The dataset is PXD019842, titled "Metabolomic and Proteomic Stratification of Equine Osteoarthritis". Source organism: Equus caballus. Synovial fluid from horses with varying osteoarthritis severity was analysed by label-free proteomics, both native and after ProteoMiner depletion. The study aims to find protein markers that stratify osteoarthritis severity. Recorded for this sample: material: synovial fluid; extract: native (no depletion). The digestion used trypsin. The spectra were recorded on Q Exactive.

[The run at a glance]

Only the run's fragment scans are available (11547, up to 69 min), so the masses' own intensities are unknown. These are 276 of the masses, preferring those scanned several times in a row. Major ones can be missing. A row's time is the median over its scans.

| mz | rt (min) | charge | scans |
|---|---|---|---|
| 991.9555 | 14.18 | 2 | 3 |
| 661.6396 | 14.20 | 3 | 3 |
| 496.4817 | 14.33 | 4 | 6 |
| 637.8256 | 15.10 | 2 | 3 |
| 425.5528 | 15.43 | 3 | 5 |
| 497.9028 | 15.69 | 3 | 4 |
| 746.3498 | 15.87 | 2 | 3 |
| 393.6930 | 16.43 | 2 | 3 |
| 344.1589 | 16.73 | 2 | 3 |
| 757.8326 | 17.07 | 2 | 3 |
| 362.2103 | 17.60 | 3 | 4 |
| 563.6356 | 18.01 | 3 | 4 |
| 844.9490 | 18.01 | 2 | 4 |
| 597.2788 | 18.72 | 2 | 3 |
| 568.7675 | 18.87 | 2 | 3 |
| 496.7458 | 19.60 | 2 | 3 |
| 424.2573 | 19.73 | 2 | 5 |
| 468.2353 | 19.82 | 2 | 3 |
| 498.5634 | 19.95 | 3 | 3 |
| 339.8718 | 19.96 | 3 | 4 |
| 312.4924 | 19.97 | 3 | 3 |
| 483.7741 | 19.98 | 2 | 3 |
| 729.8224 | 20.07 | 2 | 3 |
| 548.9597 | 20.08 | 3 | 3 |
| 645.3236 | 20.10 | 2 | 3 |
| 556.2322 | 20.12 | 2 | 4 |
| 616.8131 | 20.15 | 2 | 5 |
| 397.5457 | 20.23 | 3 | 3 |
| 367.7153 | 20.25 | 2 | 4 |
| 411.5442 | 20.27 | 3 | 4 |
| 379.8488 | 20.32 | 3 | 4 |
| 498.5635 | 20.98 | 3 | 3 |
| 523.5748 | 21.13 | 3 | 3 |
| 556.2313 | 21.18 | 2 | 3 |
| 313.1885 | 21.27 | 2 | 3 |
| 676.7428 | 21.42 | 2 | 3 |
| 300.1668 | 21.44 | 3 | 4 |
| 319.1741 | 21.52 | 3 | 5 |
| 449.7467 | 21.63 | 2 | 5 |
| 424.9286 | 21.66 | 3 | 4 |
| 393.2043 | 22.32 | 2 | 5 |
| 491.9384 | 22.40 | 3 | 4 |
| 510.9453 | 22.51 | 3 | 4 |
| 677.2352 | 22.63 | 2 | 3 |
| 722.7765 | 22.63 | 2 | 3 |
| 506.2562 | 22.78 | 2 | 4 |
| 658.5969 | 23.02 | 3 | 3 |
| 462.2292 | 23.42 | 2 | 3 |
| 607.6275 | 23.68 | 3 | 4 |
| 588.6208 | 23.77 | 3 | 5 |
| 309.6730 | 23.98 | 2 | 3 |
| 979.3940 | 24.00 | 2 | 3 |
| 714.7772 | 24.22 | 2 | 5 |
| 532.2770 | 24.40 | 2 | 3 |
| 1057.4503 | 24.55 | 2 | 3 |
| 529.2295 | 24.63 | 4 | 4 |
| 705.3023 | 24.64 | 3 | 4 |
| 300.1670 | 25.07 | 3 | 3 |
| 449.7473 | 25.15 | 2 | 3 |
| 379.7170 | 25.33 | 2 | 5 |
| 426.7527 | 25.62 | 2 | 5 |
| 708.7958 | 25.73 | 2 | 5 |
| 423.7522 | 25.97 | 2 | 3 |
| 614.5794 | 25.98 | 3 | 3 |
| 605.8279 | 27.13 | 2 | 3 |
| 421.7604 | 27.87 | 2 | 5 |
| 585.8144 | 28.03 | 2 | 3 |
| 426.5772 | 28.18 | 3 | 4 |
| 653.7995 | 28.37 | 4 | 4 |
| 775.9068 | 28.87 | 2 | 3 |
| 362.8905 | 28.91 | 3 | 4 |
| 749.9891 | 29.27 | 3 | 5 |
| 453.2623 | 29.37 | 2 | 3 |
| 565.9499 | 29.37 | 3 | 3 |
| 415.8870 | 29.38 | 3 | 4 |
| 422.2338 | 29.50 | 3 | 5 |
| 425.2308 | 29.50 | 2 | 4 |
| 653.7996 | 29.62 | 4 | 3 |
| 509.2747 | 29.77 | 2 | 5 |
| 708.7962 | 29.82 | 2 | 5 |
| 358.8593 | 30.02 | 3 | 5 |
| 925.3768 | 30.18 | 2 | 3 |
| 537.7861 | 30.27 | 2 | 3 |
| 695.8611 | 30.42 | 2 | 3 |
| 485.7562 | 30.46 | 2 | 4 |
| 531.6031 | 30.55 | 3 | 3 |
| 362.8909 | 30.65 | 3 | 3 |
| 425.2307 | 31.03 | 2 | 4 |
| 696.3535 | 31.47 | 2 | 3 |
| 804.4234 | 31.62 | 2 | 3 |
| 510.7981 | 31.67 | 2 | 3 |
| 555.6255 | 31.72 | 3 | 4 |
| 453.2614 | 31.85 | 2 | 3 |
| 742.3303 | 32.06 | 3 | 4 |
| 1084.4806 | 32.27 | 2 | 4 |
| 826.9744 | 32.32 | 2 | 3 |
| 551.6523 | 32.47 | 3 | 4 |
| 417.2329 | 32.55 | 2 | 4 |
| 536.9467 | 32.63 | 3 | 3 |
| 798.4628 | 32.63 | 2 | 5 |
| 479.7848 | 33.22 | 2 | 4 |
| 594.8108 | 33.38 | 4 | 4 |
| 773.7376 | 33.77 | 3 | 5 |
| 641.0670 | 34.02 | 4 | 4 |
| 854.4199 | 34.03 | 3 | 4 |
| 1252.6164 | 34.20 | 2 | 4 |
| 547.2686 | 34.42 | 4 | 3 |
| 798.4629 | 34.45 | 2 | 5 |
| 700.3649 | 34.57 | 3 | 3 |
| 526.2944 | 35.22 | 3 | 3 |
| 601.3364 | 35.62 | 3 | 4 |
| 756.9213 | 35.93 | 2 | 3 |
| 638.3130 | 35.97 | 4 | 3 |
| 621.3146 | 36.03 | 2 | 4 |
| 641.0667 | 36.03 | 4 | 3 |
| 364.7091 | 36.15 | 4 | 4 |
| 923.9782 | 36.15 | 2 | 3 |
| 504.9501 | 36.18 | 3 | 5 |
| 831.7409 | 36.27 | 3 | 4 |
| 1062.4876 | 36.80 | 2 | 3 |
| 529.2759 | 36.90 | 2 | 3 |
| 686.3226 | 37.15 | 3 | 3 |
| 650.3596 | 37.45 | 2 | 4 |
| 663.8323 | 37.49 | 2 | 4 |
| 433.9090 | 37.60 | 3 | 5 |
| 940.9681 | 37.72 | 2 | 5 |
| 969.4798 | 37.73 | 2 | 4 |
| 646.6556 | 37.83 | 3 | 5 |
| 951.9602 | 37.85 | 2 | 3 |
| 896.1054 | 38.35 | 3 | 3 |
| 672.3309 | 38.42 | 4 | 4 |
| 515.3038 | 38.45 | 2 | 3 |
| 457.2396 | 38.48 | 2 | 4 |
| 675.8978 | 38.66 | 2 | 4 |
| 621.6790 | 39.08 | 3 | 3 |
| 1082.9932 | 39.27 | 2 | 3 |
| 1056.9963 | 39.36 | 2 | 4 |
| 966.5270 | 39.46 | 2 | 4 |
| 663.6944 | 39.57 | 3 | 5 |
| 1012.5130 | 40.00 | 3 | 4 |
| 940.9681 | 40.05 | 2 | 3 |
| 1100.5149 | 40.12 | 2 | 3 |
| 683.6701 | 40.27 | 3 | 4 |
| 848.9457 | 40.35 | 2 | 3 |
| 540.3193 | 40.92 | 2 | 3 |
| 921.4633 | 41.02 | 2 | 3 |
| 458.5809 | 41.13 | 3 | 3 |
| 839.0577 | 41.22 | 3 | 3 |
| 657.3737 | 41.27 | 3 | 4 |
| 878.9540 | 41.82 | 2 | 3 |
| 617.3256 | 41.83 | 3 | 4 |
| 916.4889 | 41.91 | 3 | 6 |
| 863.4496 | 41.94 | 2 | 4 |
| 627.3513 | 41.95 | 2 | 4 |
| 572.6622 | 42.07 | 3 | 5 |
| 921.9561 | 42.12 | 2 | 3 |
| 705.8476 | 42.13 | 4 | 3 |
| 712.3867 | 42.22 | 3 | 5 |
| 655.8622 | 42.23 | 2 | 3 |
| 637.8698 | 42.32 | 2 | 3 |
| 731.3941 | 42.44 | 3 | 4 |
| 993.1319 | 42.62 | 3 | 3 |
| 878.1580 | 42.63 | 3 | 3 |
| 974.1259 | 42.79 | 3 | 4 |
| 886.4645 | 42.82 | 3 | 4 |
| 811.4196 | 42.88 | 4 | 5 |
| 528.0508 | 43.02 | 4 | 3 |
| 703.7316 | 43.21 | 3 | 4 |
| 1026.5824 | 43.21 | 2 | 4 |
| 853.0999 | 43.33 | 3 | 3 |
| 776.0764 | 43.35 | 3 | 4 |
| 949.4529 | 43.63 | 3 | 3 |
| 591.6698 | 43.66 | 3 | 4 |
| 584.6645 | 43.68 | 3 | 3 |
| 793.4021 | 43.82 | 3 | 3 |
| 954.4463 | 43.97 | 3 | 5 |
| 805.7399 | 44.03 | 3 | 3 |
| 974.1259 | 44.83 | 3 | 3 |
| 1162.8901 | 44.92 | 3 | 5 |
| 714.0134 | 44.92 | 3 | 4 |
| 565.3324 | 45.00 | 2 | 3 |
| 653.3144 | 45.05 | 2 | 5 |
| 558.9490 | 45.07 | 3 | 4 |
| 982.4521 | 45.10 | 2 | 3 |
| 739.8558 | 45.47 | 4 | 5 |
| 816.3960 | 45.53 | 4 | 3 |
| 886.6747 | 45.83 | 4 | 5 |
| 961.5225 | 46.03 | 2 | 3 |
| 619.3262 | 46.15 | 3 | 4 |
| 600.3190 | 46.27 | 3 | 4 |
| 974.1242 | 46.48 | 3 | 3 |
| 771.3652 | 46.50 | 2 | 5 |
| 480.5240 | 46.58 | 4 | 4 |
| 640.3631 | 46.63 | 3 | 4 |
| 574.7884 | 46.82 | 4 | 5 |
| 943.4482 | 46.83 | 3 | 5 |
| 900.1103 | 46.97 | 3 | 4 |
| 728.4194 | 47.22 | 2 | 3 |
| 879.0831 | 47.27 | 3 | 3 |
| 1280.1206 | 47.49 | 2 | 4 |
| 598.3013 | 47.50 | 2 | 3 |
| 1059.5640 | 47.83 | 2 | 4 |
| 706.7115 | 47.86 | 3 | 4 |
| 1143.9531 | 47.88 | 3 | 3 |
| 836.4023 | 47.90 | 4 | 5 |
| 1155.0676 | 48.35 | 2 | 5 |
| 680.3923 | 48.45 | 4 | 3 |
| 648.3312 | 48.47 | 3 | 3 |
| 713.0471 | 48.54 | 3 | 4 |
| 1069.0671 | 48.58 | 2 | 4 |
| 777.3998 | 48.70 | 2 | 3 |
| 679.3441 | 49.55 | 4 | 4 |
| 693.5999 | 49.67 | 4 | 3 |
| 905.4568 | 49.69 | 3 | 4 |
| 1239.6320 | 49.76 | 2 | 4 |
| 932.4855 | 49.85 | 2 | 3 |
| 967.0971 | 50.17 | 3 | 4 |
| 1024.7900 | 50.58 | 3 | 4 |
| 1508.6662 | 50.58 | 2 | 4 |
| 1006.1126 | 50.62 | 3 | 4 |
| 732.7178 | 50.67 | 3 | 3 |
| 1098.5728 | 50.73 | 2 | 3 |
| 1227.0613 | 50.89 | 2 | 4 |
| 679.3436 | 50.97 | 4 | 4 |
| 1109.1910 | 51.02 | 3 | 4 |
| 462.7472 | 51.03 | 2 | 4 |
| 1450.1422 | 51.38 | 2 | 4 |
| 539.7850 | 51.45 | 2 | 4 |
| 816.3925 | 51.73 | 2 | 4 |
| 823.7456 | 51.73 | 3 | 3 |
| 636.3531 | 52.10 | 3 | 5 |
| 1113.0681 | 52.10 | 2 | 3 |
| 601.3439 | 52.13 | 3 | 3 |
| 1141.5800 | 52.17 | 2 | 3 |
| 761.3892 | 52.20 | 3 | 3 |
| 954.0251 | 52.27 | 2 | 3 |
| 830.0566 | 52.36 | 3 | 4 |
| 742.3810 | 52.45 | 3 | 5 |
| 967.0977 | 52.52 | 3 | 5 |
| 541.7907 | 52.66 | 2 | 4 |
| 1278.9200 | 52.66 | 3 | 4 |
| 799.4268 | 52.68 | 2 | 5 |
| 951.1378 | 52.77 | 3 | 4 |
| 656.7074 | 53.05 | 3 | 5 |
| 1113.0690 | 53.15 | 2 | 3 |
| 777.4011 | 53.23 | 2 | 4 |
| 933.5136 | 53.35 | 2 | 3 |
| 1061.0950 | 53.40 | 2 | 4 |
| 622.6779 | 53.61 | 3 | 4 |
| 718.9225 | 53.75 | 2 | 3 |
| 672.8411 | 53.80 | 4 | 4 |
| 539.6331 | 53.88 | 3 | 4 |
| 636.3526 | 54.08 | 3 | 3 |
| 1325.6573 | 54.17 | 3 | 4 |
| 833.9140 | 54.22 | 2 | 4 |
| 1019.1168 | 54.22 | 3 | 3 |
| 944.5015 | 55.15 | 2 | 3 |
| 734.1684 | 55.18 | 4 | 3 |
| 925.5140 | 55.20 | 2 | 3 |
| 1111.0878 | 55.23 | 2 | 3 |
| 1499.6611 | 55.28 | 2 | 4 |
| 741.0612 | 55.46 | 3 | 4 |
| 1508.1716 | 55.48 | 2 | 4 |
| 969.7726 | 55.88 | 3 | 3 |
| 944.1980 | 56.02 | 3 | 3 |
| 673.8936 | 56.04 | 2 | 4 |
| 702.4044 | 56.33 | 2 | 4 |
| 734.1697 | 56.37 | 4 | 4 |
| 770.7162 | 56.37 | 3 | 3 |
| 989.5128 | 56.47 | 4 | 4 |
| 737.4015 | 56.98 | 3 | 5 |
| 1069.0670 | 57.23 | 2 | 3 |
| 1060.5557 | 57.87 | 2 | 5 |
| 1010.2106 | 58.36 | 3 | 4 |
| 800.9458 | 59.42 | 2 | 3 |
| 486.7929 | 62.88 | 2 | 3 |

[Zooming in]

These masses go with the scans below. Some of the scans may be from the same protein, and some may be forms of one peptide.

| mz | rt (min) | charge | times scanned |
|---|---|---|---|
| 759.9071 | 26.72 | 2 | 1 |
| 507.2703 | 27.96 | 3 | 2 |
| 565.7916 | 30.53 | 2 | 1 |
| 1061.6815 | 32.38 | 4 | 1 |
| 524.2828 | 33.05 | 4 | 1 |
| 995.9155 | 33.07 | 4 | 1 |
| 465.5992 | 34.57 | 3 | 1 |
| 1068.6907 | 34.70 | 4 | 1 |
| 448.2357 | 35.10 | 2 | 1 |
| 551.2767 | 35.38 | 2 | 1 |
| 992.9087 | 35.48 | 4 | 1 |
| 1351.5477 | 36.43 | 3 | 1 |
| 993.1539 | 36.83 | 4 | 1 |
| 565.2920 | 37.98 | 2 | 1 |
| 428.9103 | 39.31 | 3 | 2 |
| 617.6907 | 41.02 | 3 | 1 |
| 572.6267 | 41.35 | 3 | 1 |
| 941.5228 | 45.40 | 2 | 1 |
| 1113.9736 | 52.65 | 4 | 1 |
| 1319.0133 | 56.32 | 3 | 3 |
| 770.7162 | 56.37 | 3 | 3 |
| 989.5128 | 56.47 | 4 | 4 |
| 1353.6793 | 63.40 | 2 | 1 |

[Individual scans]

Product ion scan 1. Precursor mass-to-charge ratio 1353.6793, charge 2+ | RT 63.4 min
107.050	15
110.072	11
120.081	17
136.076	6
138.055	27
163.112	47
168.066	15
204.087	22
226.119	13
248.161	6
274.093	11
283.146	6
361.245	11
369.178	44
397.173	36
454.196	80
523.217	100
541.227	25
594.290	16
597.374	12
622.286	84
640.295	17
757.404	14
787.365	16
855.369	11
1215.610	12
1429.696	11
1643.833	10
Assignment: (-17.03)-QGDLGSVFYLTLDVLETDC(+57.02)HVLTK (secure)
Source protein: Fetuin B (FETUB, F6RRV1)
Labelled peaks:
* 248.161 = y2 +TK
* 361.245 = y3 +L
* 597.374 = y5 +HV
* 757.404 = y6 +C(+57.02)
* 1215.610 = y10
* 1429.696 = y12 +DV
* 1643.833 = y14 +TL
* 397.173 = b4
* 454.196 = b5 +G
* 541.227 = b6 +S
* 640.295 = b7 +V
* 787.365 = b8 +F
* 523.217 = b6-H2O
* 622.286 = b7-H2O
* 369.178 = a4
* 110.072 = imm. H
* 120.081 = imm. F
* 136.076 = imm. Y

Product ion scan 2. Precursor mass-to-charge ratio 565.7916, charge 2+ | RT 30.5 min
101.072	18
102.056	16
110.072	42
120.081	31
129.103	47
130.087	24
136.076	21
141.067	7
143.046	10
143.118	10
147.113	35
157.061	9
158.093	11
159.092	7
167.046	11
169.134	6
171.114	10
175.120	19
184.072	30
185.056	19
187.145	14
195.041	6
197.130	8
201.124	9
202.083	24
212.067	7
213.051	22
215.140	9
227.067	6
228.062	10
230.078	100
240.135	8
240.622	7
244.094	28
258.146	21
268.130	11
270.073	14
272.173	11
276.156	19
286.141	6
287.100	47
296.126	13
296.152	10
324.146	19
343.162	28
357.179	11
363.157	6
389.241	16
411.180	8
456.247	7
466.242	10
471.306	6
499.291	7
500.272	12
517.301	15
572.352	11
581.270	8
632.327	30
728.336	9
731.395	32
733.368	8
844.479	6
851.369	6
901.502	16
Assignment: NDGLVDQLEK (secure)
Source protein: Serpin family D member 1 (SERPIND1, F7BM31)
Labelled peaks:
* 147.113 = y1 +K
* 276.156 = y2 +E
* 389.241 = y3 +L
* 517.301 = y4 +Q
* 632.327 = y5 +D
* 731.395 = y6 +V
* 844.479 = y7 +L
* 901.502 = y8 +G
* 230.078 = b2 +ND
* 287.100 = b3 +G
* 129.103 = y1-H2O
* 130.087 = y1-NH3
* 258.146 = y2-H2O
* 499.291 = y4-H2O
* 500.272 = y4-NH3
* 212.067 = b2-H2O
* 213.051 = b2-NH3
* 270.073 = b3-NH3
* 202.083 = a2
* 143.118 = internal GL-CO
* 171.114 = internal GL
* 244.094 = internal DQ
* 286.141 = internal DGL
* 343.162 = internal VDQ
* 357.179 = internal DQL
* 456.247 = internal LVDQ
* 101.072 = imm. Q
* 102.056 = imm. E

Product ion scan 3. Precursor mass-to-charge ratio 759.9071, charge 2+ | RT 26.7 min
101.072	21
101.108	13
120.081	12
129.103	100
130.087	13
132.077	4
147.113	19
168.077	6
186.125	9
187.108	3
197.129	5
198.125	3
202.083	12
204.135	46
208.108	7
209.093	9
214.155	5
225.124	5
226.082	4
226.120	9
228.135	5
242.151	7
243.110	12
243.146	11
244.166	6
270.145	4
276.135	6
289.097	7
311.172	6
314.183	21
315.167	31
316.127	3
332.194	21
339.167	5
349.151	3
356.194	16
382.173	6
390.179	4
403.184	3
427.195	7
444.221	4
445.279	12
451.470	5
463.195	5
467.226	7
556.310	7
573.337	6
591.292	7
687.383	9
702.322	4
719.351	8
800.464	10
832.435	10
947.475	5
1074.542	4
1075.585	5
Assignment: KNSNFQLNQLQGK (secure)
Source protein: Serotransferrin (TF, P27425)
Labelled peaks:
* 147.113 = y1 +K
* 204.135 = y2 +G
* 332.194 = y3 +Q
* 445.279 = y4 +L
* 573.337 = y5 +Q
* 687.383 = y6 +N
* 800.464 = y7 +L
* 1075.585 = y9 +FQ
* 243.146 = b2 +KN
* 444.221 = b4 +SN
* 591.292 = b5 +F
* 719.351 = b6 +Q
* 832.435 = b7 +L
* 1074.542 = b9 +NQ
* 129.103 = y1-H2O
* 130.087 = y1-NH3
* 186.125 = y2-H2O
* 187.108 = y2-NH3
* 314.183 = y3-H2O
* 315.167 = y3-NH3
* 556.310 = y5-NH3
* 226.120 = b2-NH3
* 427.195 = b4-NH3
* 702.322 = b6-NH3
* 101.108 = a1
* 202.083 = internal NS
* 214.155 = internal QL-CO
* 228.135 = internal LN
* 242.151 = internal QL
* 243.110 = internal NQ
* 276.135 = internal FQ
* 316.127 = internal NSN
* 349.151 = internal SNF
* 356.194 = internal QLN
* 390.179 = internal NFQ
* 463.195 = internal NSNF
* 101.072 = imm. Q
* 120.081 = imm. F

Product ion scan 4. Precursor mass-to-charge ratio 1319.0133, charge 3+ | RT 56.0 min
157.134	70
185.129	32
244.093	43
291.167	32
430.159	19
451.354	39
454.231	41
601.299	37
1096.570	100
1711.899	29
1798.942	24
Assignment: AIADNEADAVTLDAGLVFEAGLSPYNLKPVVAEFYGSK (uncertain)
Source protein: Serotransferrin (TF, P27425), if the peptide is right
Labelled peaks:
* 291.167 = y3 +GSK
* 454.231 = y4 +Y
* 601.299 = y5 +F
* 1096.570 = y10
* 1711.899 = y15
* 1798.942 = y16 +S
* 185.129 = b2 +AI
* 157.134 = a2
* 244.093 = internal NE
* 430.159 = internal ADNE

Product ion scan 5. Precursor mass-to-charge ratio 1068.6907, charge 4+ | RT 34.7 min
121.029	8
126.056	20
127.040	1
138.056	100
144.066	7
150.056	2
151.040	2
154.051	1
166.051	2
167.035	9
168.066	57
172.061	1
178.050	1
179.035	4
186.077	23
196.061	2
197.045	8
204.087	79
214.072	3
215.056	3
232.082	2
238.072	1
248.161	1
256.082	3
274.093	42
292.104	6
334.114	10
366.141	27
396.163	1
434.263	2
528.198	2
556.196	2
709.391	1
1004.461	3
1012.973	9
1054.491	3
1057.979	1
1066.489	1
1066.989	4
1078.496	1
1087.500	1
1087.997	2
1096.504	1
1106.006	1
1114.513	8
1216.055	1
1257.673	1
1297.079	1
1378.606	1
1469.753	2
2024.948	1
Assignment: N(+2245.80)GSHC(+57.02)PDKFC(+57.02)LFQSVTK isolated at M+1 (probable)
Source protein: a variant or close relative of Serotransferrin (TF, P27425)
Labelled peaks:
* 248.161 = y2 +TK
* 434.263 = y4 +SV
* 709.391 = y6 +FQ
* 1257.673 = y10
* 1469.753 = y12 +PD
* 396.163 = b4
* 556.196 = b5 +C(+57.02)
* 138.056 = ox HexNAc fragment
* 144.066 = ox HexNAc fragment
* 168.066 = ox HexNAc-2H2O
* 186.077 = ox HexNAc-H2O
* 204.087 = ox HexNAc
* 274.093 = ox NeuAc-H2O
* 292.104 = ox NeuAc
* 366.141 = ox HexHexNAc
* 528.198 = ox Hex2HexNAc
* 1012.973 = Y0 2+
* 1114.513 = Y1 2+
* 1216.055 = Y2 2+
* 1297.079 = Y3 2+
* 2024.948 = Y0

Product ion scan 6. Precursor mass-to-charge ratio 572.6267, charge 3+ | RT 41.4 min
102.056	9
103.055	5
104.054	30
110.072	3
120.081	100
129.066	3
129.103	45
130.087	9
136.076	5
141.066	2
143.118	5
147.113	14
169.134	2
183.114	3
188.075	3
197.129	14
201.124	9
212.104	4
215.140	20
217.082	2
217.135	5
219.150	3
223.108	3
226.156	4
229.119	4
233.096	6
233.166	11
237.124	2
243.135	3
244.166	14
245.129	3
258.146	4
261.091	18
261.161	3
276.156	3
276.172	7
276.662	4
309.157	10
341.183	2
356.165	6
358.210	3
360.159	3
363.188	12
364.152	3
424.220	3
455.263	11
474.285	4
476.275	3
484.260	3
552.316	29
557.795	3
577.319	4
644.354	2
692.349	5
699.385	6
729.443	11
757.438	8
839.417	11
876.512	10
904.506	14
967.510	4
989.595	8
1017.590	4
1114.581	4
Assignment: ELMEVFKFDTISEK (secure)
Source protein: Antithrombin-III (SERPINC1, A0A9L0S3J2)
Labelled peaks:
* 147.113 = y1 +K
* 276.156 = y2 +E
* 363.188 = y3 +S
* 476.275 = y4 +I
* 577.319 = y5 +T
* 692.349 = y6 +D
* 839.417 = y7 +F
* 967.510 = y8 +K
* 484.260 = y8 2+
* 1114.581 = y9 +F
* 557.795 = y9 2+
* 243.135 = b2 +EL
* 129.103 = y1-H2O
* 130.087 = y1-NH3
* 258.146 = y2-H2O
* 356.165 = b3-H2O
* 102.056 = a1
* 215.140 = a2
* 183.114 = internal IS-H2O
* 201.124 = internal IS
* 217.082 = internal DT
* 229.119 = internal EV
* 233.096 = internal ME-CO
* 261.091 = internal ME
* 276.172 = internal FK
* 360.159 = internal MEV
* 364.152 = internal FDT
* 104.054 = imm. M
* 120.081 = imm. F

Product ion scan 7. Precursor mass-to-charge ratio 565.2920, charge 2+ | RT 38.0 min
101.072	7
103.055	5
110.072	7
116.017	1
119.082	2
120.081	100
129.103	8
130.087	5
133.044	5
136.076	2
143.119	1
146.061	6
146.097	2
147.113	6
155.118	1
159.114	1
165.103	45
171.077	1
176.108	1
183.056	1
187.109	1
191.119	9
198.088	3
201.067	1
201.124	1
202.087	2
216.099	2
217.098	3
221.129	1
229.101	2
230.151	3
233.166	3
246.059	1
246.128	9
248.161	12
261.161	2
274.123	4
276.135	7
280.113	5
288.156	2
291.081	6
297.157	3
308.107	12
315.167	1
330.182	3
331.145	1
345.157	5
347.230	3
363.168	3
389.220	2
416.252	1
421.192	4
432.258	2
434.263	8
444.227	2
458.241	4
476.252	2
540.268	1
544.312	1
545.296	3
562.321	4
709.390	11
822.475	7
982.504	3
Assignment: FC(+57.02)LFQSVTK (secure)
Source protein: a variant or close relative of Serotransferrin (TF, P27425)
Labelled peaks:
* 147.113 = y1 +K
* 248.161 = y2 +T
* 347.230 = y3 +V
* 434.263 = y4 +S
* 562.321 = y5 +Q
* 709.390 = y6 +F
* 822.475 = y7 +L
* 982.504 = y8 +C(+57.02)
* 308.107 = b2 +FC(+57.02)
* 421.192 = b3 +L
* 129.103 = y1-H2O
* 130.087 = y1-NH3
* 230.151 = y2-H2O
* 416.252 = y4-H2O
* 544.312 = y5-H2O
* 545.296 = y5-NH3
* 280.113 = a2
* 159.114 = internal SV-CO
* 187.109 = internal SV
* 198.088 = internal QS-H2O
* 201.124 = internal VT
* 216.099 = internal QS
* 233.166 = internal LF-CO
* 246.128 = internal C(+57.02)L-CO
* 261.161 = internal LF
* 274.123 = internal C(+57.02)L
* 276.135 = internal FQ
* 288.156 = internal SVT
* 297.157 = internal QSV-H2O
* 315.167 = internal QSV
* 345.157 = internal FQS-H2O
* 363.168 = internal FQS
* 389.220 = internal LFQ
* 476.252 = internal LFQS
* 101.072 = imm. Q
* 120.081 = imm. F
* 133.044 = imm. C(cam)

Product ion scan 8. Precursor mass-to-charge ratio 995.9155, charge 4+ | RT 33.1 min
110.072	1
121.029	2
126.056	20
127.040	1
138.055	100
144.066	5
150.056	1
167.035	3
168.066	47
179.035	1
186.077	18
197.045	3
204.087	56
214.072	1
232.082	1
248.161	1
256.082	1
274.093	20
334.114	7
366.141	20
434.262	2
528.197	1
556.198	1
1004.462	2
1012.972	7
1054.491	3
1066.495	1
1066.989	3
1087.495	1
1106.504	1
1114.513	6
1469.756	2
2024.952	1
Assignment: none found

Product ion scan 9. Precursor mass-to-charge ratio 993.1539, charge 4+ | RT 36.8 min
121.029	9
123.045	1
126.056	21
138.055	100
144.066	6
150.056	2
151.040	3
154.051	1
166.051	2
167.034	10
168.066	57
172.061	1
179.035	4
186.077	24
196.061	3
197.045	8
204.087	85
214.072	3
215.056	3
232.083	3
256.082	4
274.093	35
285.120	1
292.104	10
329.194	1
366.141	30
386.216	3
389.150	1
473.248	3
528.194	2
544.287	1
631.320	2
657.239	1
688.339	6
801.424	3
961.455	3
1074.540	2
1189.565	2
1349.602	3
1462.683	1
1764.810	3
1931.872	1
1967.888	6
Assignment: N(+2204.77)STLC(+57.02)DLC(+57.02)IGSASGPGR (probable)
Source protein: Serotransferrin (TF, P27425) (or a close relative)
Labelled peaks:
* 329.194 = y3 +PGR
* 386.216 = y4 +G
* 473.248 = y5 +S
* 544.287 = y6 +A
* 631.320 = y7 +S
* 688.339 = y8 +G
* 801.424 = y9 +I
* 961.455 = y10 +C(+57.02)
* 1074.540 = y11 +L
* 1189.565 = y12 +D
* 1349.602 = y13 +C(+57.02)
* 1462.683 = y14 +L
* 285.120 = b3-H2O
* 138.055 = ox HexNAc fragment
* 144.066 = ox HexNAc fragment
* 168.066 = ox HexNAc-2H2O
* 186.077 = ox HexNAc-H2O
* 204.087 = ox HexNAc
* 274.093 = ox NeuAc-H2O
* 292.104 = ox NeuAc
* 366.141 = ox HexHexNAc
* 528.194 = ox Hex2HexNAc
* 657.239 = ox HexHexNAcNeuAc
* 1764.810 = Y0
* 1967.888 = Y1
* 389.150 = internal LC(+57.02)D

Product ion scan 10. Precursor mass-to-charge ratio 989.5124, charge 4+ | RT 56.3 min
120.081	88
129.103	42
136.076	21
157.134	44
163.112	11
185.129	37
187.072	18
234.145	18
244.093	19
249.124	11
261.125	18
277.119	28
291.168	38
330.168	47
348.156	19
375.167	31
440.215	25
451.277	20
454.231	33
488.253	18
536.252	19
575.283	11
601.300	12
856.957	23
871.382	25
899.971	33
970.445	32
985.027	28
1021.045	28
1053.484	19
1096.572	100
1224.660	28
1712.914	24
Assignment: AIADNEADAVTLDAGLVFEAGLSPYNLKPVVAEFYGSK (probable)
Source protein: Serotransferrin (TF, P27425)
Labelled peaks:
* 234.145 = y2 +SK
* 291.168 = y3 +G
* 454.231 = y4 +Y
* 601.300 = y5 +F
* 1096.572 = y10
* 1224.660 = y11 +K
* 899.971 = y16 2+
* 985.027 = y18 2+ +GL
* 185.129 = b2 +AI
* 871.382 = b9
* 970.445 = b10 +V
* 129.103 = y1-H2O
* 1053.484 = b11-H2O
* 157.134 = a2
* 187.072 = internal AD
* 244.093 = internal NE
* 249.124 = internal FE-CO
* 261.125 = internal PY
* 277.119 = internal FE
* 330.168 = internal TLD
* 348.156 = internal FEA
* 375.167 = internal PYN
* 488.253 = internal PYNL
* 120.081 = imm. F
* 136.076 = imm. Y

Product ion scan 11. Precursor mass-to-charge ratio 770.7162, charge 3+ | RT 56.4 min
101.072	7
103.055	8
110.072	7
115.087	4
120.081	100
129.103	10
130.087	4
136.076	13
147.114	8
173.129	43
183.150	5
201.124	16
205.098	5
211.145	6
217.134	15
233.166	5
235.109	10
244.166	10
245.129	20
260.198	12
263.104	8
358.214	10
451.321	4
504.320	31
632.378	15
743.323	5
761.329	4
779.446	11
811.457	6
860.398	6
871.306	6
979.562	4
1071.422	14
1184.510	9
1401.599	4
Assignment: TVMWDHGDELFSLFGAPFLK (probable)
Source protein: Carboxylic ester hydrolase (LOC100050685, A0A9L0SFT5)
Labelled peaks:
* 147.114 = y1 +K
* 260.198 = y2 +L
* 504.320 = y4 +PF
* 632.378 = y6 +GA
* 779.446 = y7 +F
* 979.562 = y9 +SL
* 201.124 = b2 +TV
* 1071.422 = b9
* 1184.510 = b10 +L
* 129.103 = y1-H2O
* 130.087 = y1-NH3
* 173.129 = a2
* 205.098 = internal FG
* 217.134 = internal PF-CO
* 235.109 = internal FS
* 245.129 = internal PF
* 358.214 = internal PFL
* 110.072 = imm. H
* 120.081 = imm. F

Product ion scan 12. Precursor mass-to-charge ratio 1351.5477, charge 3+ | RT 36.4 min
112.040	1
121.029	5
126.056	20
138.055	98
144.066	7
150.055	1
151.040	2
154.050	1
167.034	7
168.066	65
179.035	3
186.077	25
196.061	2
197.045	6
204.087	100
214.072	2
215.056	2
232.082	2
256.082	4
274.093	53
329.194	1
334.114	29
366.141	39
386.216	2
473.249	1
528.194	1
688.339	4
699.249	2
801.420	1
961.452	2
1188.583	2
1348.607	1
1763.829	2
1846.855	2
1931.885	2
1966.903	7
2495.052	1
Assignment: unidentified

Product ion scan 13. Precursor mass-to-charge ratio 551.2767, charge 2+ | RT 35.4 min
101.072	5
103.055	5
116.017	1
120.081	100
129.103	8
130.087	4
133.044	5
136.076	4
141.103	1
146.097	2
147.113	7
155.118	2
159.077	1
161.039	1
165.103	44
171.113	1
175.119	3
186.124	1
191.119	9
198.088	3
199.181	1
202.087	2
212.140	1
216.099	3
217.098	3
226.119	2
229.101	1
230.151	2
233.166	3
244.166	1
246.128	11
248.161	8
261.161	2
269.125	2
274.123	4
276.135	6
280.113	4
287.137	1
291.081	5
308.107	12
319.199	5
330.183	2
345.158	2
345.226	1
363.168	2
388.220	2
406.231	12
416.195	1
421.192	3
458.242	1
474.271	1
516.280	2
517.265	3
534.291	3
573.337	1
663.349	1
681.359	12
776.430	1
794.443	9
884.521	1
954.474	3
Assignment: FC(+57.02)LFQSATK (secure)
Source protein: Serotransferrin (TF, P27425)
Labelled peaks:
* 147.113 = y1 +K
* 248.161 = y2 +T
* 319.199 = y3 +A
* 406.231 = y4 +S
* 534.291 = y5 +Q
* 681.359 = y6 +F
* 794.443 = y7 +L
* 954.474 = y8 +C(+57.02)
* 308.107 = b2 +FC(+57.02)
* 421.192 = b3 +L
* 129.103 = y1-H2O
* 130.087 = y1-NH3
* 230.151 = y2-H2O
* 388.220 = y4-H2O
* 516.280 = y5-H2O
* 517.265 = y5-NH3
* 663.349 = y6-H2O
* 776.430 = y7-H2O
* 280.113 = a2
* 159.077 = internal SA
* 198.088 = internal QS-H2O
* 216.099 = internal QS
* 233.166 = internal LF-CO
* 246.128 = internal C(+57.02)L-CO
* 261.161 = internal LF
* 269.125 = internal QSA-H2O
* 274.123 = internal C(+57.02)L
* 276.135 = internal FQ
* 287.137 = internal QSA
* 345.158 = internal FQS-H2O
* 363.168 = internal FQS
* 101.072 = imm. Q
* 120.081 = imm. F
* 133.044 = imm. C(cam)

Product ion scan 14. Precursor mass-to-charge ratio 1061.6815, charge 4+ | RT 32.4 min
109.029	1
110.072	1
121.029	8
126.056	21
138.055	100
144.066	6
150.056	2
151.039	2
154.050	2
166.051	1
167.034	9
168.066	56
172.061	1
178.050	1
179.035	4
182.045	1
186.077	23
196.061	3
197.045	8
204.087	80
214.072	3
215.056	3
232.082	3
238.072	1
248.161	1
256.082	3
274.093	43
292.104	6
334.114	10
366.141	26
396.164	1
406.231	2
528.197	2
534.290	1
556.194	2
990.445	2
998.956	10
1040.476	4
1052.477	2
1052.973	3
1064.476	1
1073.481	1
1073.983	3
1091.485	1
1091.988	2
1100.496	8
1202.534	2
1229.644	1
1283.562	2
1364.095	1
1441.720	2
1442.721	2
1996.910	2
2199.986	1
Assignment: N(+2245.80)GSHC(+57.02)PDKFC(+57.02)LFQSATK isolated at M+1 (probable)
Source protein: Serotransferrin (TF, P27425)
Labelled peaks:
* 248.161 = y2 +TK
* 406.231 = y4 +SA
* 534.290 = y5 +Q
* 1229.644 = y10
* 1441.720 = y12 +PD
* 396.164 = b4
* 556.194 = b5 +C(+57.02)
* 138.055 = ox HexNAc fragment
* 144.066 = ox HexNAc fragment
* 168.066 = ox HexNAc-2H2O
* 186.077 = ox HexNAc-H2O
* 204.087 = ox HexNAc
* 274.093 = ox NeuAc-H2O
* 292.104 = ox NeuAc
* 366.141 = ox HexHexNAc
* 528.197 = ox Hex2HexNAc
* 998.956 = Y0 2+
* 1100.496 = Y1 2+
* 1364.095 = Y4 2+
* 1996.910 = Y0
* 2199.986 = Y1
* 110.072 = imm. H
* 1442.721 = y12 M+1

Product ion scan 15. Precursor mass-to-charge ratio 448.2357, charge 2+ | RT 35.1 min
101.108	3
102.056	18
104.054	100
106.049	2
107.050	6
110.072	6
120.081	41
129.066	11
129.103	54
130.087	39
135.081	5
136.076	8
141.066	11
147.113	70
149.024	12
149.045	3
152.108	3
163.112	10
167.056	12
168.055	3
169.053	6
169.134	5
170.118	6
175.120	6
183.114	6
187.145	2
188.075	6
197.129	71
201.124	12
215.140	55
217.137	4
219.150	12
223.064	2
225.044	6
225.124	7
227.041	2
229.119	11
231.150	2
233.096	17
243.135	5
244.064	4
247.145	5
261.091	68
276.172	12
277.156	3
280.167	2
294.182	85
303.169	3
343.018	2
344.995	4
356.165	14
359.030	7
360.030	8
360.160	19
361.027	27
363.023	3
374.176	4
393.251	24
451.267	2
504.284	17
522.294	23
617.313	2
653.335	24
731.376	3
Relative to scan 6, the neutral mass is about 820.40 Da lighter. The peaks in common include scan 6's b2 and y1. Shifted by that mass: that scan's y9 to 294.182 (y2 here).
Assignment: ELMEVFK (secure)
Source protein: Antithrombin-III (SERPINC1, A0A9L0S3J2)
Labelled peaks:
* 147.113 = y1 +K
* 294.182 = y2 +F
* 393.251 = y3 +V
* 522.294 = y4 +E
* 653.335 = y5 +M
* 243.135 = b2 +EL
* 374.176 = b3 +M
* 129.103 = y1-H2O
* 130.087 = y1-NH3
* 276.172 = y2-H2O
* 277.156 = y2-NH3
* 504.284 = y4-H2O
* 225.124 = b2-H2O
* 356.165 = b3-H2O
* 102.056 = a1
* 215.140 = a2
* 201.124 = internal EV-CO
* 219.150 = internal VF-CO
* 229.119 = internal EV
* 233.096 = internal ME-CO
* 247.145 = internal VF
* 261.091 = internal ME
* 360.160 = internal MEV
* 101.108 = imm. K
* 104.054 = imm. M
* 120.081 = imm. F

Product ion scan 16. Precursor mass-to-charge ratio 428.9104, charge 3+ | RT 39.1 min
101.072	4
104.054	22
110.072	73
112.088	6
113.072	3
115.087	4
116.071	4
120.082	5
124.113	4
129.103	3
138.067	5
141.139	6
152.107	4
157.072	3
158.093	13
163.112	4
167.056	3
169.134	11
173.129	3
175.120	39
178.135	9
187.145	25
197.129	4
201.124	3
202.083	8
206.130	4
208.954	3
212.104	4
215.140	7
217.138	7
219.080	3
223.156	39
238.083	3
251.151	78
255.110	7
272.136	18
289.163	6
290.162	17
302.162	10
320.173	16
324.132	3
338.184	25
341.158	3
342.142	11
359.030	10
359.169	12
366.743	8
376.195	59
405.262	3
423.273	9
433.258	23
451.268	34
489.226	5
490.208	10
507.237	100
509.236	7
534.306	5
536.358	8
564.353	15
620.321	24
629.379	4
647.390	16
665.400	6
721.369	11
Assignment: HLSLLTIMSNR (secure)
Source protein: Vitamin D-binding protein (GC, F6T0P6)
Labelled peaks:
* 175.120 = y1 +R
* 289.163 = y2 +N
* 376.195 = y3 +S
* 507.237 = y4 +M
* 620.321 = y5 +I
* 721.369 = y6 +T
* 251.151 = b2 +HL
* 338.184 = b3 +S
* 451.268 = b4 +L
* 564.353 = b5 +L
* 665.400 = b6 +T
* 158.093 = y1-NH3
* 272.136 = y2-NH3
* 359.169 = y3-NH3
* 489.226 = y4-H2O
* 490.208 = y4-NH3
* 320.173 = b3-H2O
* 433.258 = b4-H2O
* 647.390 = b6-H2O
* 223.156 = a2
* 423.273 = a4
* 536.358 = a5
* 173.129 = internal LS-CO
* 187.145 = internal LT-CO
* 197.129 = internal LT-H2O
* 201.124 = internal LS
* 202.083 = internal SN
* 215.140 = internal LT
* 219.080 = internal MS
* 104.054 = imm. M
* 110.072 = imm. H
* 112.088 = imm. R-NH3

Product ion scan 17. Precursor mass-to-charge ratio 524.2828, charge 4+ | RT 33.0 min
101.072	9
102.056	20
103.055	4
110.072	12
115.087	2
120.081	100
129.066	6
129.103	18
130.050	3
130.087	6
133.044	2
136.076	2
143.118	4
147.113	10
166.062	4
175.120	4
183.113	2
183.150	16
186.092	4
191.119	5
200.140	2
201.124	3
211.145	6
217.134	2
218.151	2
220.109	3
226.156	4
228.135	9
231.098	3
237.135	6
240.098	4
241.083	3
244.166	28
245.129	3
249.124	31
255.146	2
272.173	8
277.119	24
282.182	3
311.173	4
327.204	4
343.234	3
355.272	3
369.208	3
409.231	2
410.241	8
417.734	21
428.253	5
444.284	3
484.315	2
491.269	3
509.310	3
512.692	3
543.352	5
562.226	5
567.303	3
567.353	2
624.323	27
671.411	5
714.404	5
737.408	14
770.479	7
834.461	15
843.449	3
Assignment: KLLETEEQAAFPLGGTHPR (secure)
Source protein: Amine oxidase (G6PC1, F7DLT3)
Labelled peaks:
* 175.120 = y1 +R
* 272.173 = y2 +P
* 409.231 = y3 +H
* 567.303 = y5 +GT
* 624.323 = y6 +G
* 737.408 = y7 +L
* 369.208 = y7 2+
* 834.461 = y8 +P
* 417.734 = y8 2+
* 491.269 = y9 2+ +F
* 355.272 = b3 +KLL
* 484.315 = b4 +E
* 714.404 = b6 +TE
* 843.449 = b7 +E
* 255.146 = y2-NH3
* 567.353 = b5-H2O
* 183.150 = internal PL-CO
* 211.145 = internal PL
* 217.134 = internal FP-CO
* 228.135 = internal LGG
* 231.098 = internal ET
* 245.129 = internal FP
* 101.072 = imm. Q
* 102.056 = imm. E
* 110.072 = imm. H
* 120.081 = imm. F

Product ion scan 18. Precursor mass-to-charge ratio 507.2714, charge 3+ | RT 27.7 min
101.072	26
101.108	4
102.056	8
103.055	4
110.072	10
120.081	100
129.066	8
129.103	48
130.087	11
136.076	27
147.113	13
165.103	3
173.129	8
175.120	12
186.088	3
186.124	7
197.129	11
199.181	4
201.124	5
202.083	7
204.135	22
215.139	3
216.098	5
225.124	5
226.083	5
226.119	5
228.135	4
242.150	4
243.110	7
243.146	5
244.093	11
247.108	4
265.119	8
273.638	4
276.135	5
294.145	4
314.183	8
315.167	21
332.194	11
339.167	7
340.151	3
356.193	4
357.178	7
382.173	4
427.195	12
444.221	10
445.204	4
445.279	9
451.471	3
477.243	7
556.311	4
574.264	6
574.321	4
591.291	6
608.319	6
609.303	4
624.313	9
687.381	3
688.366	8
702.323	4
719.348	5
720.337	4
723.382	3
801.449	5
Against scan 3, this peptide measures about 0.99 Da heavier. Recurring here: scan 3's b2, b4, b5, b6, y1, y2, y3 and y4. Moved by the same mass: that scan's y5 to 574.321, y6 to 688.366, y7 to 801.449.
Assignment: KNSNFQLNQ(+0.98)LQGK (favoured); alternatively KNSNFQLN(+0.98)QLQGK (outside chance)
Source protein: Serotransferrin (TF, P27425)
Labelled peaks, taking the likeliest candidate:
* 147.113 = y1 +K
* 204.135 = y2 +G
* 332.194 = y3 +Q
* 445.279 = y4 +L
* 574.321 = y5 +Q(+0.98)
* 688.366 = y6 +N
* 801.449 = y7 +L
* 243.146 = b2 +KN
* 444.221 = b4 +SN
* 591.291 = b5 +F
* 719.348 = b6 +Q
* 129.103 = y1-H2O
* 130.087 = y1-NH3
* 186.124 = y2-H2O
* 314.183 = y3-H2O
* 315.167 = y3-NH3
* 226.119 = b2-NH3
* 427.195 = b4-NH3
* 574.264 = b5-NH3
* 702.323 = b6-NH3
* 101.108 = a1
* 186.088 = internal QG
* 202.083 = internal NS
* 216.098 = internal NQ(+0.98)-CO
* 228.135 = internal LN
* 242.150 = internal QL
* 244.093 = internal NQ(+0.98)
* 276.135 = internal FQ
* 356.193 = internal QLN
* 357.178 = internal LNQ(+0.98)
* 101.072 = imm. Q
* 120.081 = imm. F

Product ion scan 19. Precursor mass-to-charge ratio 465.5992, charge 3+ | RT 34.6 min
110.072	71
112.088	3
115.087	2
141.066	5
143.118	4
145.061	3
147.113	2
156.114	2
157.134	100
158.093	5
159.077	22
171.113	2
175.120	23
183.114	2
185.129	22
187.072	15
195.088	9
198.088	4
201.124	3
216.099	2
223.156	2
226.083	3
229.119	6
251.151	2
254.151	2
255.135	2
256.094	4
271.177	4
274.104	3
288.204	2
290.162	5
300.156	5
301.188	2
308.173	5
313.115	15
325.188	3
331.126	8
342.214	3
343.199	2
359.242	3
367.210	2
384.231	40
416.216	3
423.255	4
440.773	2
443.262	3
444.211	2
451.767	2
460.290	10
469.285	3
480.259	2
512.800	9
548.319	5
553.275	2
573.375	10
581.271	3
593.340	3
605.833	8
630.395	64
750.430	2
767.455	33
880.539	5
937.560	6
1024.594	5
Assignment: ALDASGLHGLTALR (secure)
Source protein: Leucine rich alpha-2-glycoprotein 1 (LRG1, A0A9L0T558)
Labelled peaks:
* 175.120 = y1 +R
* 288.204 = y2 +L
* 359.242 = y3 +A
* 460.290 = y4 +T
* 573.375 = y5 +L
* 630.395 = y6 +G
* 767.455 = y7 +H
* 384.231 = y7 2+
* 880.539 = y8 +L
* 440.773 = y8 2+
* 937.560 = y9 +G
* 469.285 = y9 2+
* 1024.594 = y10 +S
* 512.800 = y10 2+
* 548.319 = y11 2+ +A
* 605.833 = y12 2+ +D
* 185.129 = b2 +AL
* 300.156 = b3 +D
* 158.093 = y1-NH3
* 271.177 = y2-NH3
* 342.214 = y3-NH3
* 443.262 = y4-NH3
* 750.430 = y7-NH3
* 157.134 = a2
* 141.066 = internal AS-H2O
* 143.118 = internal GL-CO
* 145.061 = internal SG
* 159.077 = internal AS
* 171.113 = internal GL
* 187.072 = internal DA
* 195.088 = internal HG
* 198.088 = internal ASG-H2O
* 201.124 = internal LD-CO
* 216.099 = internal ASG
* 223.156 = internal LH-CO
* 229.119 = internal LD
* 251.151 = internal LH
* 256.094 = internal DAS-H2O
* 274.104 = internal DAS
* 308.173 = internal GLH
* 331.126 = internal DASG
* 343.199 = internal GLTA
* 110.072 = imm. H
* 112.088 = imm. R-NH3

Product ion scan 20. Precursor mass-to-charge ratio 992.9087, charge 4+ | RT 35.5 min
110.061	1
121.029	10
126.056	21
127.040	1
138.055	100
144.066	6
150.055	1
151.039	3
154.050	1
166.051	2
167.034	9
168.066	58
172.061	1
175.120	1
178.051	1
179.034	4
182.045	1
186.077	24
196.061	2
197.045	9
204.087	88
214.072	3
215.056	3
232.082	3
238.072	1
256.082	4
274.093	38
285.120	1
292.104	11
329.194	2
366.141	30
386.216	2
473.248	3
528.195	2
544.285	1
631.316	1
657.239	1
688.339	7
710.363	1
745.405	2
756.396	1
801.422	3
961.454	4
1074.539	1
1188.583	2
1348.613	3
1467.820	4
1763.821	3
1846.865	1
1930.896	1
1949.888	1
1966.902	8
Assignment: NSTLC(+57.02)NLC(+57.02)IGSASGPGR plus an N-glycan of composition HexNAc4Hex5NeuAc2 (+2204.772 Da), site not determined (probable)
Source protein: Serotransferrin (TF, P27425)
Labelled peaks:
* 175.120 = y1 +R
* 329.194 = y3 +PG
* 386.216 = y4 +G
* 473.248 = y5 +S
* 544.285 = y6 +A
* 631.316 = y7 +S
* 688.339 = y8 +G
* 801.422 = y9 +I
* 961.454 = y10 +C(+57.02)
* 1074.539 = y11 +L
* 1188.583 = y12 +N
* 1348.613 = y13 +C(+57.02)
* 285.120 = b3-H2O
* 138.055 = ox HexNAc fragment
* 144.066 = ox HexNAc fragment
* 168.066 = ox HexNAc-2H2O
* 186.077 = ox HexNAc-H2O
* 204.087 = ox HexNAc
* 274.093 = ox NeuAc-H2O
* 292.104 = ox NeuAc
* 366.141 = ox HexHexNAc
* 528.195 = ox Hex2HexNAc
* 657.239 = ox HexHexNAcNeuAc
* 1763.821 = Y0
* 1966.902 = Y1

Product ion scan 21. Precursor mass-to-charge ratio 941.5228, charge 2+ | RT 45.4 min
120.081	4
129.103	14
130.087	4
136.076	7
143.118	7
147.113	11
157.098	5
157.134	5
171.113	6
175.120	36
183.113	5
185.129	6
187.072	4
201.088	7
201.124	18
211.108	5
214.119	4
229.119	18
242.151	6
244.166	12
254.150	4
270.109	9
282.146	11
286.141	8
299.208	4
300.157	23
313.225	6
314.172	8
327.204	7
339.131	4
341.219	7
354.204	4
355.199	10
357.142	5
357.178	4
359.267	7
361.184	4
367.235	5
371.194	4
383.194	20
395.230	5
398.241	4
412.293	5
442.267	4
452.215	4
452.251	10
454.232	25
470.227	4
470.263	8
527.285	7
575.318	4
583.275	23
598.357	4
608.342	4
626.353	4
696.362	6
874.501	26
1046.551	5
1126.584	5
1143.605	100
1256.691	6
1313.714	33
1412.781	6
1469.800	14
Assignment: EVALGVGIPGDSIVTLADR (secure)
Source protein: Protein AMBP (AMBP, A0A5F5PEG5)
Labelled peaks:
* 175.120 = y1 +R
* 361.184 = y3 +AD
* 575.318 = y5 +TL
* 874.501 = y8 +SIV
* 1046.551 = y10 +GD
* 1143.605 = y11 +P
* 1256.691 = y12 +I
* 1313.714 = y13 +G
* 1412.781 = y14 +V
* 1469.800 = y15 +G
* 229.119 = b2 +EV
* 300.157 = b3 +A
* 470.263 = b5 +LG
* 626.353 = b7 +VG
* 1126.584 = y11-NH3
* 211.108 = b2-H2O
* 282.146 = b3-H2O
* 395.230 = b4-H2O
* 452.251 = b5-H2O
* 608.342 = b7-H2O
* 201.124 = a2
* 442.267 = a5
* 598.357 = a7
* 129.103 = internal GV-CO
* 143.118 = internal VA-CO
* 157.098 = internal GV
* 157.134 = internal AL-CO
* 171.113 = internal VA
* 185.129 = internal AL
* 187.072 = internal AD
* 214.119 = internal GVG
* 242.151 = internal ALG
* 270.109 = internal PGD
* 327.204 = internal LGVG
* 341.219 = internal VALG
* 357.142 = internal PGDS
* 367.235 = internal VGIP
* 383.194 = internal IPGD
* 470.227 = internal PGDSI

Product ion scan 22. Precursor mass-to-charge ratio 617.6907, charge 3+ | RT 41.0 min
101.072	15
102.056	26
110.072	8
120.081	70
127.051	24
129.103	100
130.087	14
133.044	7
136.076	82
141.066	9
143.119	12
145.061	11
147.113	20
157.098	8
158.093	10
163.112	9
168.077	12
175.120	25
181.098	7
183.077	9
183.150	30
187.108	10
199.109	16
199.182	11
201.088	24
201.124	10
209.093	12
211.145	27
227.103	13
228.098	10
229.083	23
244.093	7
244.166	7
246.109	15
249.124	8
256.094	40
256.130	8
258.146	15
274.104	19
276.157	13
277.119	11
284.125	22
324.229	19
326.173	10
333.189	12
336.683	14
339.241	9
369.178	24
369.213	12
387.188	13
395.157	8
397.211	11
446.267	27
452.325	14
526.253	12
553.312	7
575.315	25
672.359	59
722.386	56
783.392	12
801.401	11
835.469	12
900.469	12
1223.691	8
Assignment: (+57.02)-DTIIKPLLVEPEGLEK (favoured)
Source protein: Alpha-2-macroglobulin (A2M, F6RI47), if the peptide is right
Labelled peaks:
* 147.113 = y1 +K
* 276.157 = y2 +E
* 446.267 = y4 +GL
* 672.359 = y6 +PE
* 336.683 = y6 2+
* 801.401 = y7 +E
* 900.469 = y8 +V
* 1223.691 = y11 +PLL
* 274.104 = b2 +(+57.02)-DT
* 387.188 = b3 +I
* 129.103 = y1-H2O
* 130.087 = y1-NH3
* 258.146 = y2-H2O
* 783.392 = y7-H2O
* 256.094 = b2-H2O
* 369.178 = b3-H2O
* 145.061 = a1
* 246.109 = a2
* 284.125 = internal PEG
* 324.229 = internal PLL
* 326.173 = internal VEP
* 339.241 = internal IKP
* 397.211 = internal PEGL
* 452.325 = internal IIKP
* 526.253 = internal PEGLE
* 102.056 = imm. E

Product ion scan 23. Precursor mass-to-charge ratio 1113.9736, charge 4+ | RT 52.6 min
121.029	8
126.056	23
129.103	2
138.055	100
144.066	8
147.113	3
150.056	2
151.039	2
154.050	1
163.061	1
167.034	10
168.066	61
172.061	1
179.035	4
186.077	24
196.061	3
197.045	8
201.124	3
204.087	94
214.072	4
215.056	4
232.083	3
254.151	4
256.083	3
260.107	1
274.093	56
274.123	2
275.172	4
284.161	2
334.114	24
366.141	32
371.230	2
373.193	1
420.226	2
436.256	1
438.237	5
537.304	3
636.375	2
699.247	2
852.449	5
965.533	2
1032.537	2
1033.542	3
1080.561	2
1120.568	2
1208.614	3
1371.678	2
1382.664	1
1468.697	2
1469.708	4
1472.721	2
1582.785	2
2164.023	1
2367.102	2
Assignment: none found

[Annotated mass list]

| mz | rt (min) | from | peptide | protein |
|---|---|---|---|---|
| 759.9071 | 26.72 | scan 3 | KNSNFQLNQLQGK | TF |
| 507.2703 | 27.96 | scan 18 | KNSNFQLNQ(+0.98)LQGK (site uncertain) | TF |
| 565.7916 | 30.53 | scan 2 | NDGLVDQLEK | SERPIND1 |
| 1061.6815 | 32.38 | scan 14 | N(+2245.80)GSHC(+57.02)PDKFC(+57.02)LFQSATK isolated at M+1 | TF |
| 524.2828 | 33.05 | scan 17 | KLLETEEQAAFPLGGTHPR | G6PC1 |
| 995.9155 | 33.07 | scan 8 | unknown | - |
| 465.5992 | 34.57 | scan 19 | ALDASGLHGLTALR | LRG1 |
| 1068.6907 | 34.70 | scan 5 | N(+2245.80)GSHC(+57.02)PDKFC(+57.02)LFQSVTK isolated at M+1 | a variant or close relative of TF |
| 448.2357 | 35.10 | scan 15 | ELMEVFK | SERPINC1 |
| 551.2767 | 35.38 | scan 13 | FC(+57.02)LFQSATK | TF |
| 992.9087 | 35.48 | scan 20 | NSTLC(+57.02)NLC(+57.02)IGSASGPGR, carrying an N-glycan of composition HexNAc4Hex5NeuAc2 (+2204.772 Da) at an undetermined site | TF |
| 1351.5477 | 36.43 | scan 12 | unknown | - |
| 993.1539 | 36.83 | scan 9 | N(+2204.77)STLC(+57.02)DLC(+57.02)IGSASGPGR | TF (or a close relative) |
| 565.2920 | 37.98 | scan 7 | FC(+57.02)LFQSVTK | a variant or close relative of TF |
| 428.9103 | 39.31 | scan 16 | HLSLLTIMSNR | Vitamin D-binding protein (F6T0P6) |
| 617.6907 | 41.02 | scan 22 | (+57.02)-DTIIKPLLVEPEGLEK (uncertain) | A2M, if the peptide is right |
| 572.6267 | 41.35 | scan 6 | ELMEVFKFDTISEK | SERPINC1 |
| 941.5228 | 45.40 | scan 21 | EVALGVGIPGDSIVTLADR | AMBP |
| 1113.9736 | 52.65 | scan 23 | unknown | - |
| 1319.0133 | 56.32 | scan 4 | AIADNEADAVTLDAGLVFEAGLSPYNLKPVVAEFYGSK (uncertain) | TF, if the peptide is right |
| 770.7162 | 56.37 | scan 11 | TVMWDHGDELFSLFGAPFLK | Carboxylic ester hydrolase (A0A9L0SFT5) |
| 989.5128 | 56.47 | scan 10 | AIADNEADAVTLDAGLVFEAGLSPYNLKPVVAEFYGSK | TF |
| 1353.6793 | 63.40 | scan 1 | (-17.03)-QGDLGSVFYLTLDVLETDC(+57.02)HVLTK | FETUB |

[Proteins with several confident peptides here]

- Scans 3, 5, 7, 9, 10, 13, 14, 18 and 20: 8 peptides of Serotransferrin (TF, P27425) or of its close relatives. Scan 4 may belong here too.
- Scans 6 and 15: 2 peptides of Antithrombin-III (SERPINC1, A0A9L0S3J2). These scans cover residues 195-208 of its 524 residues.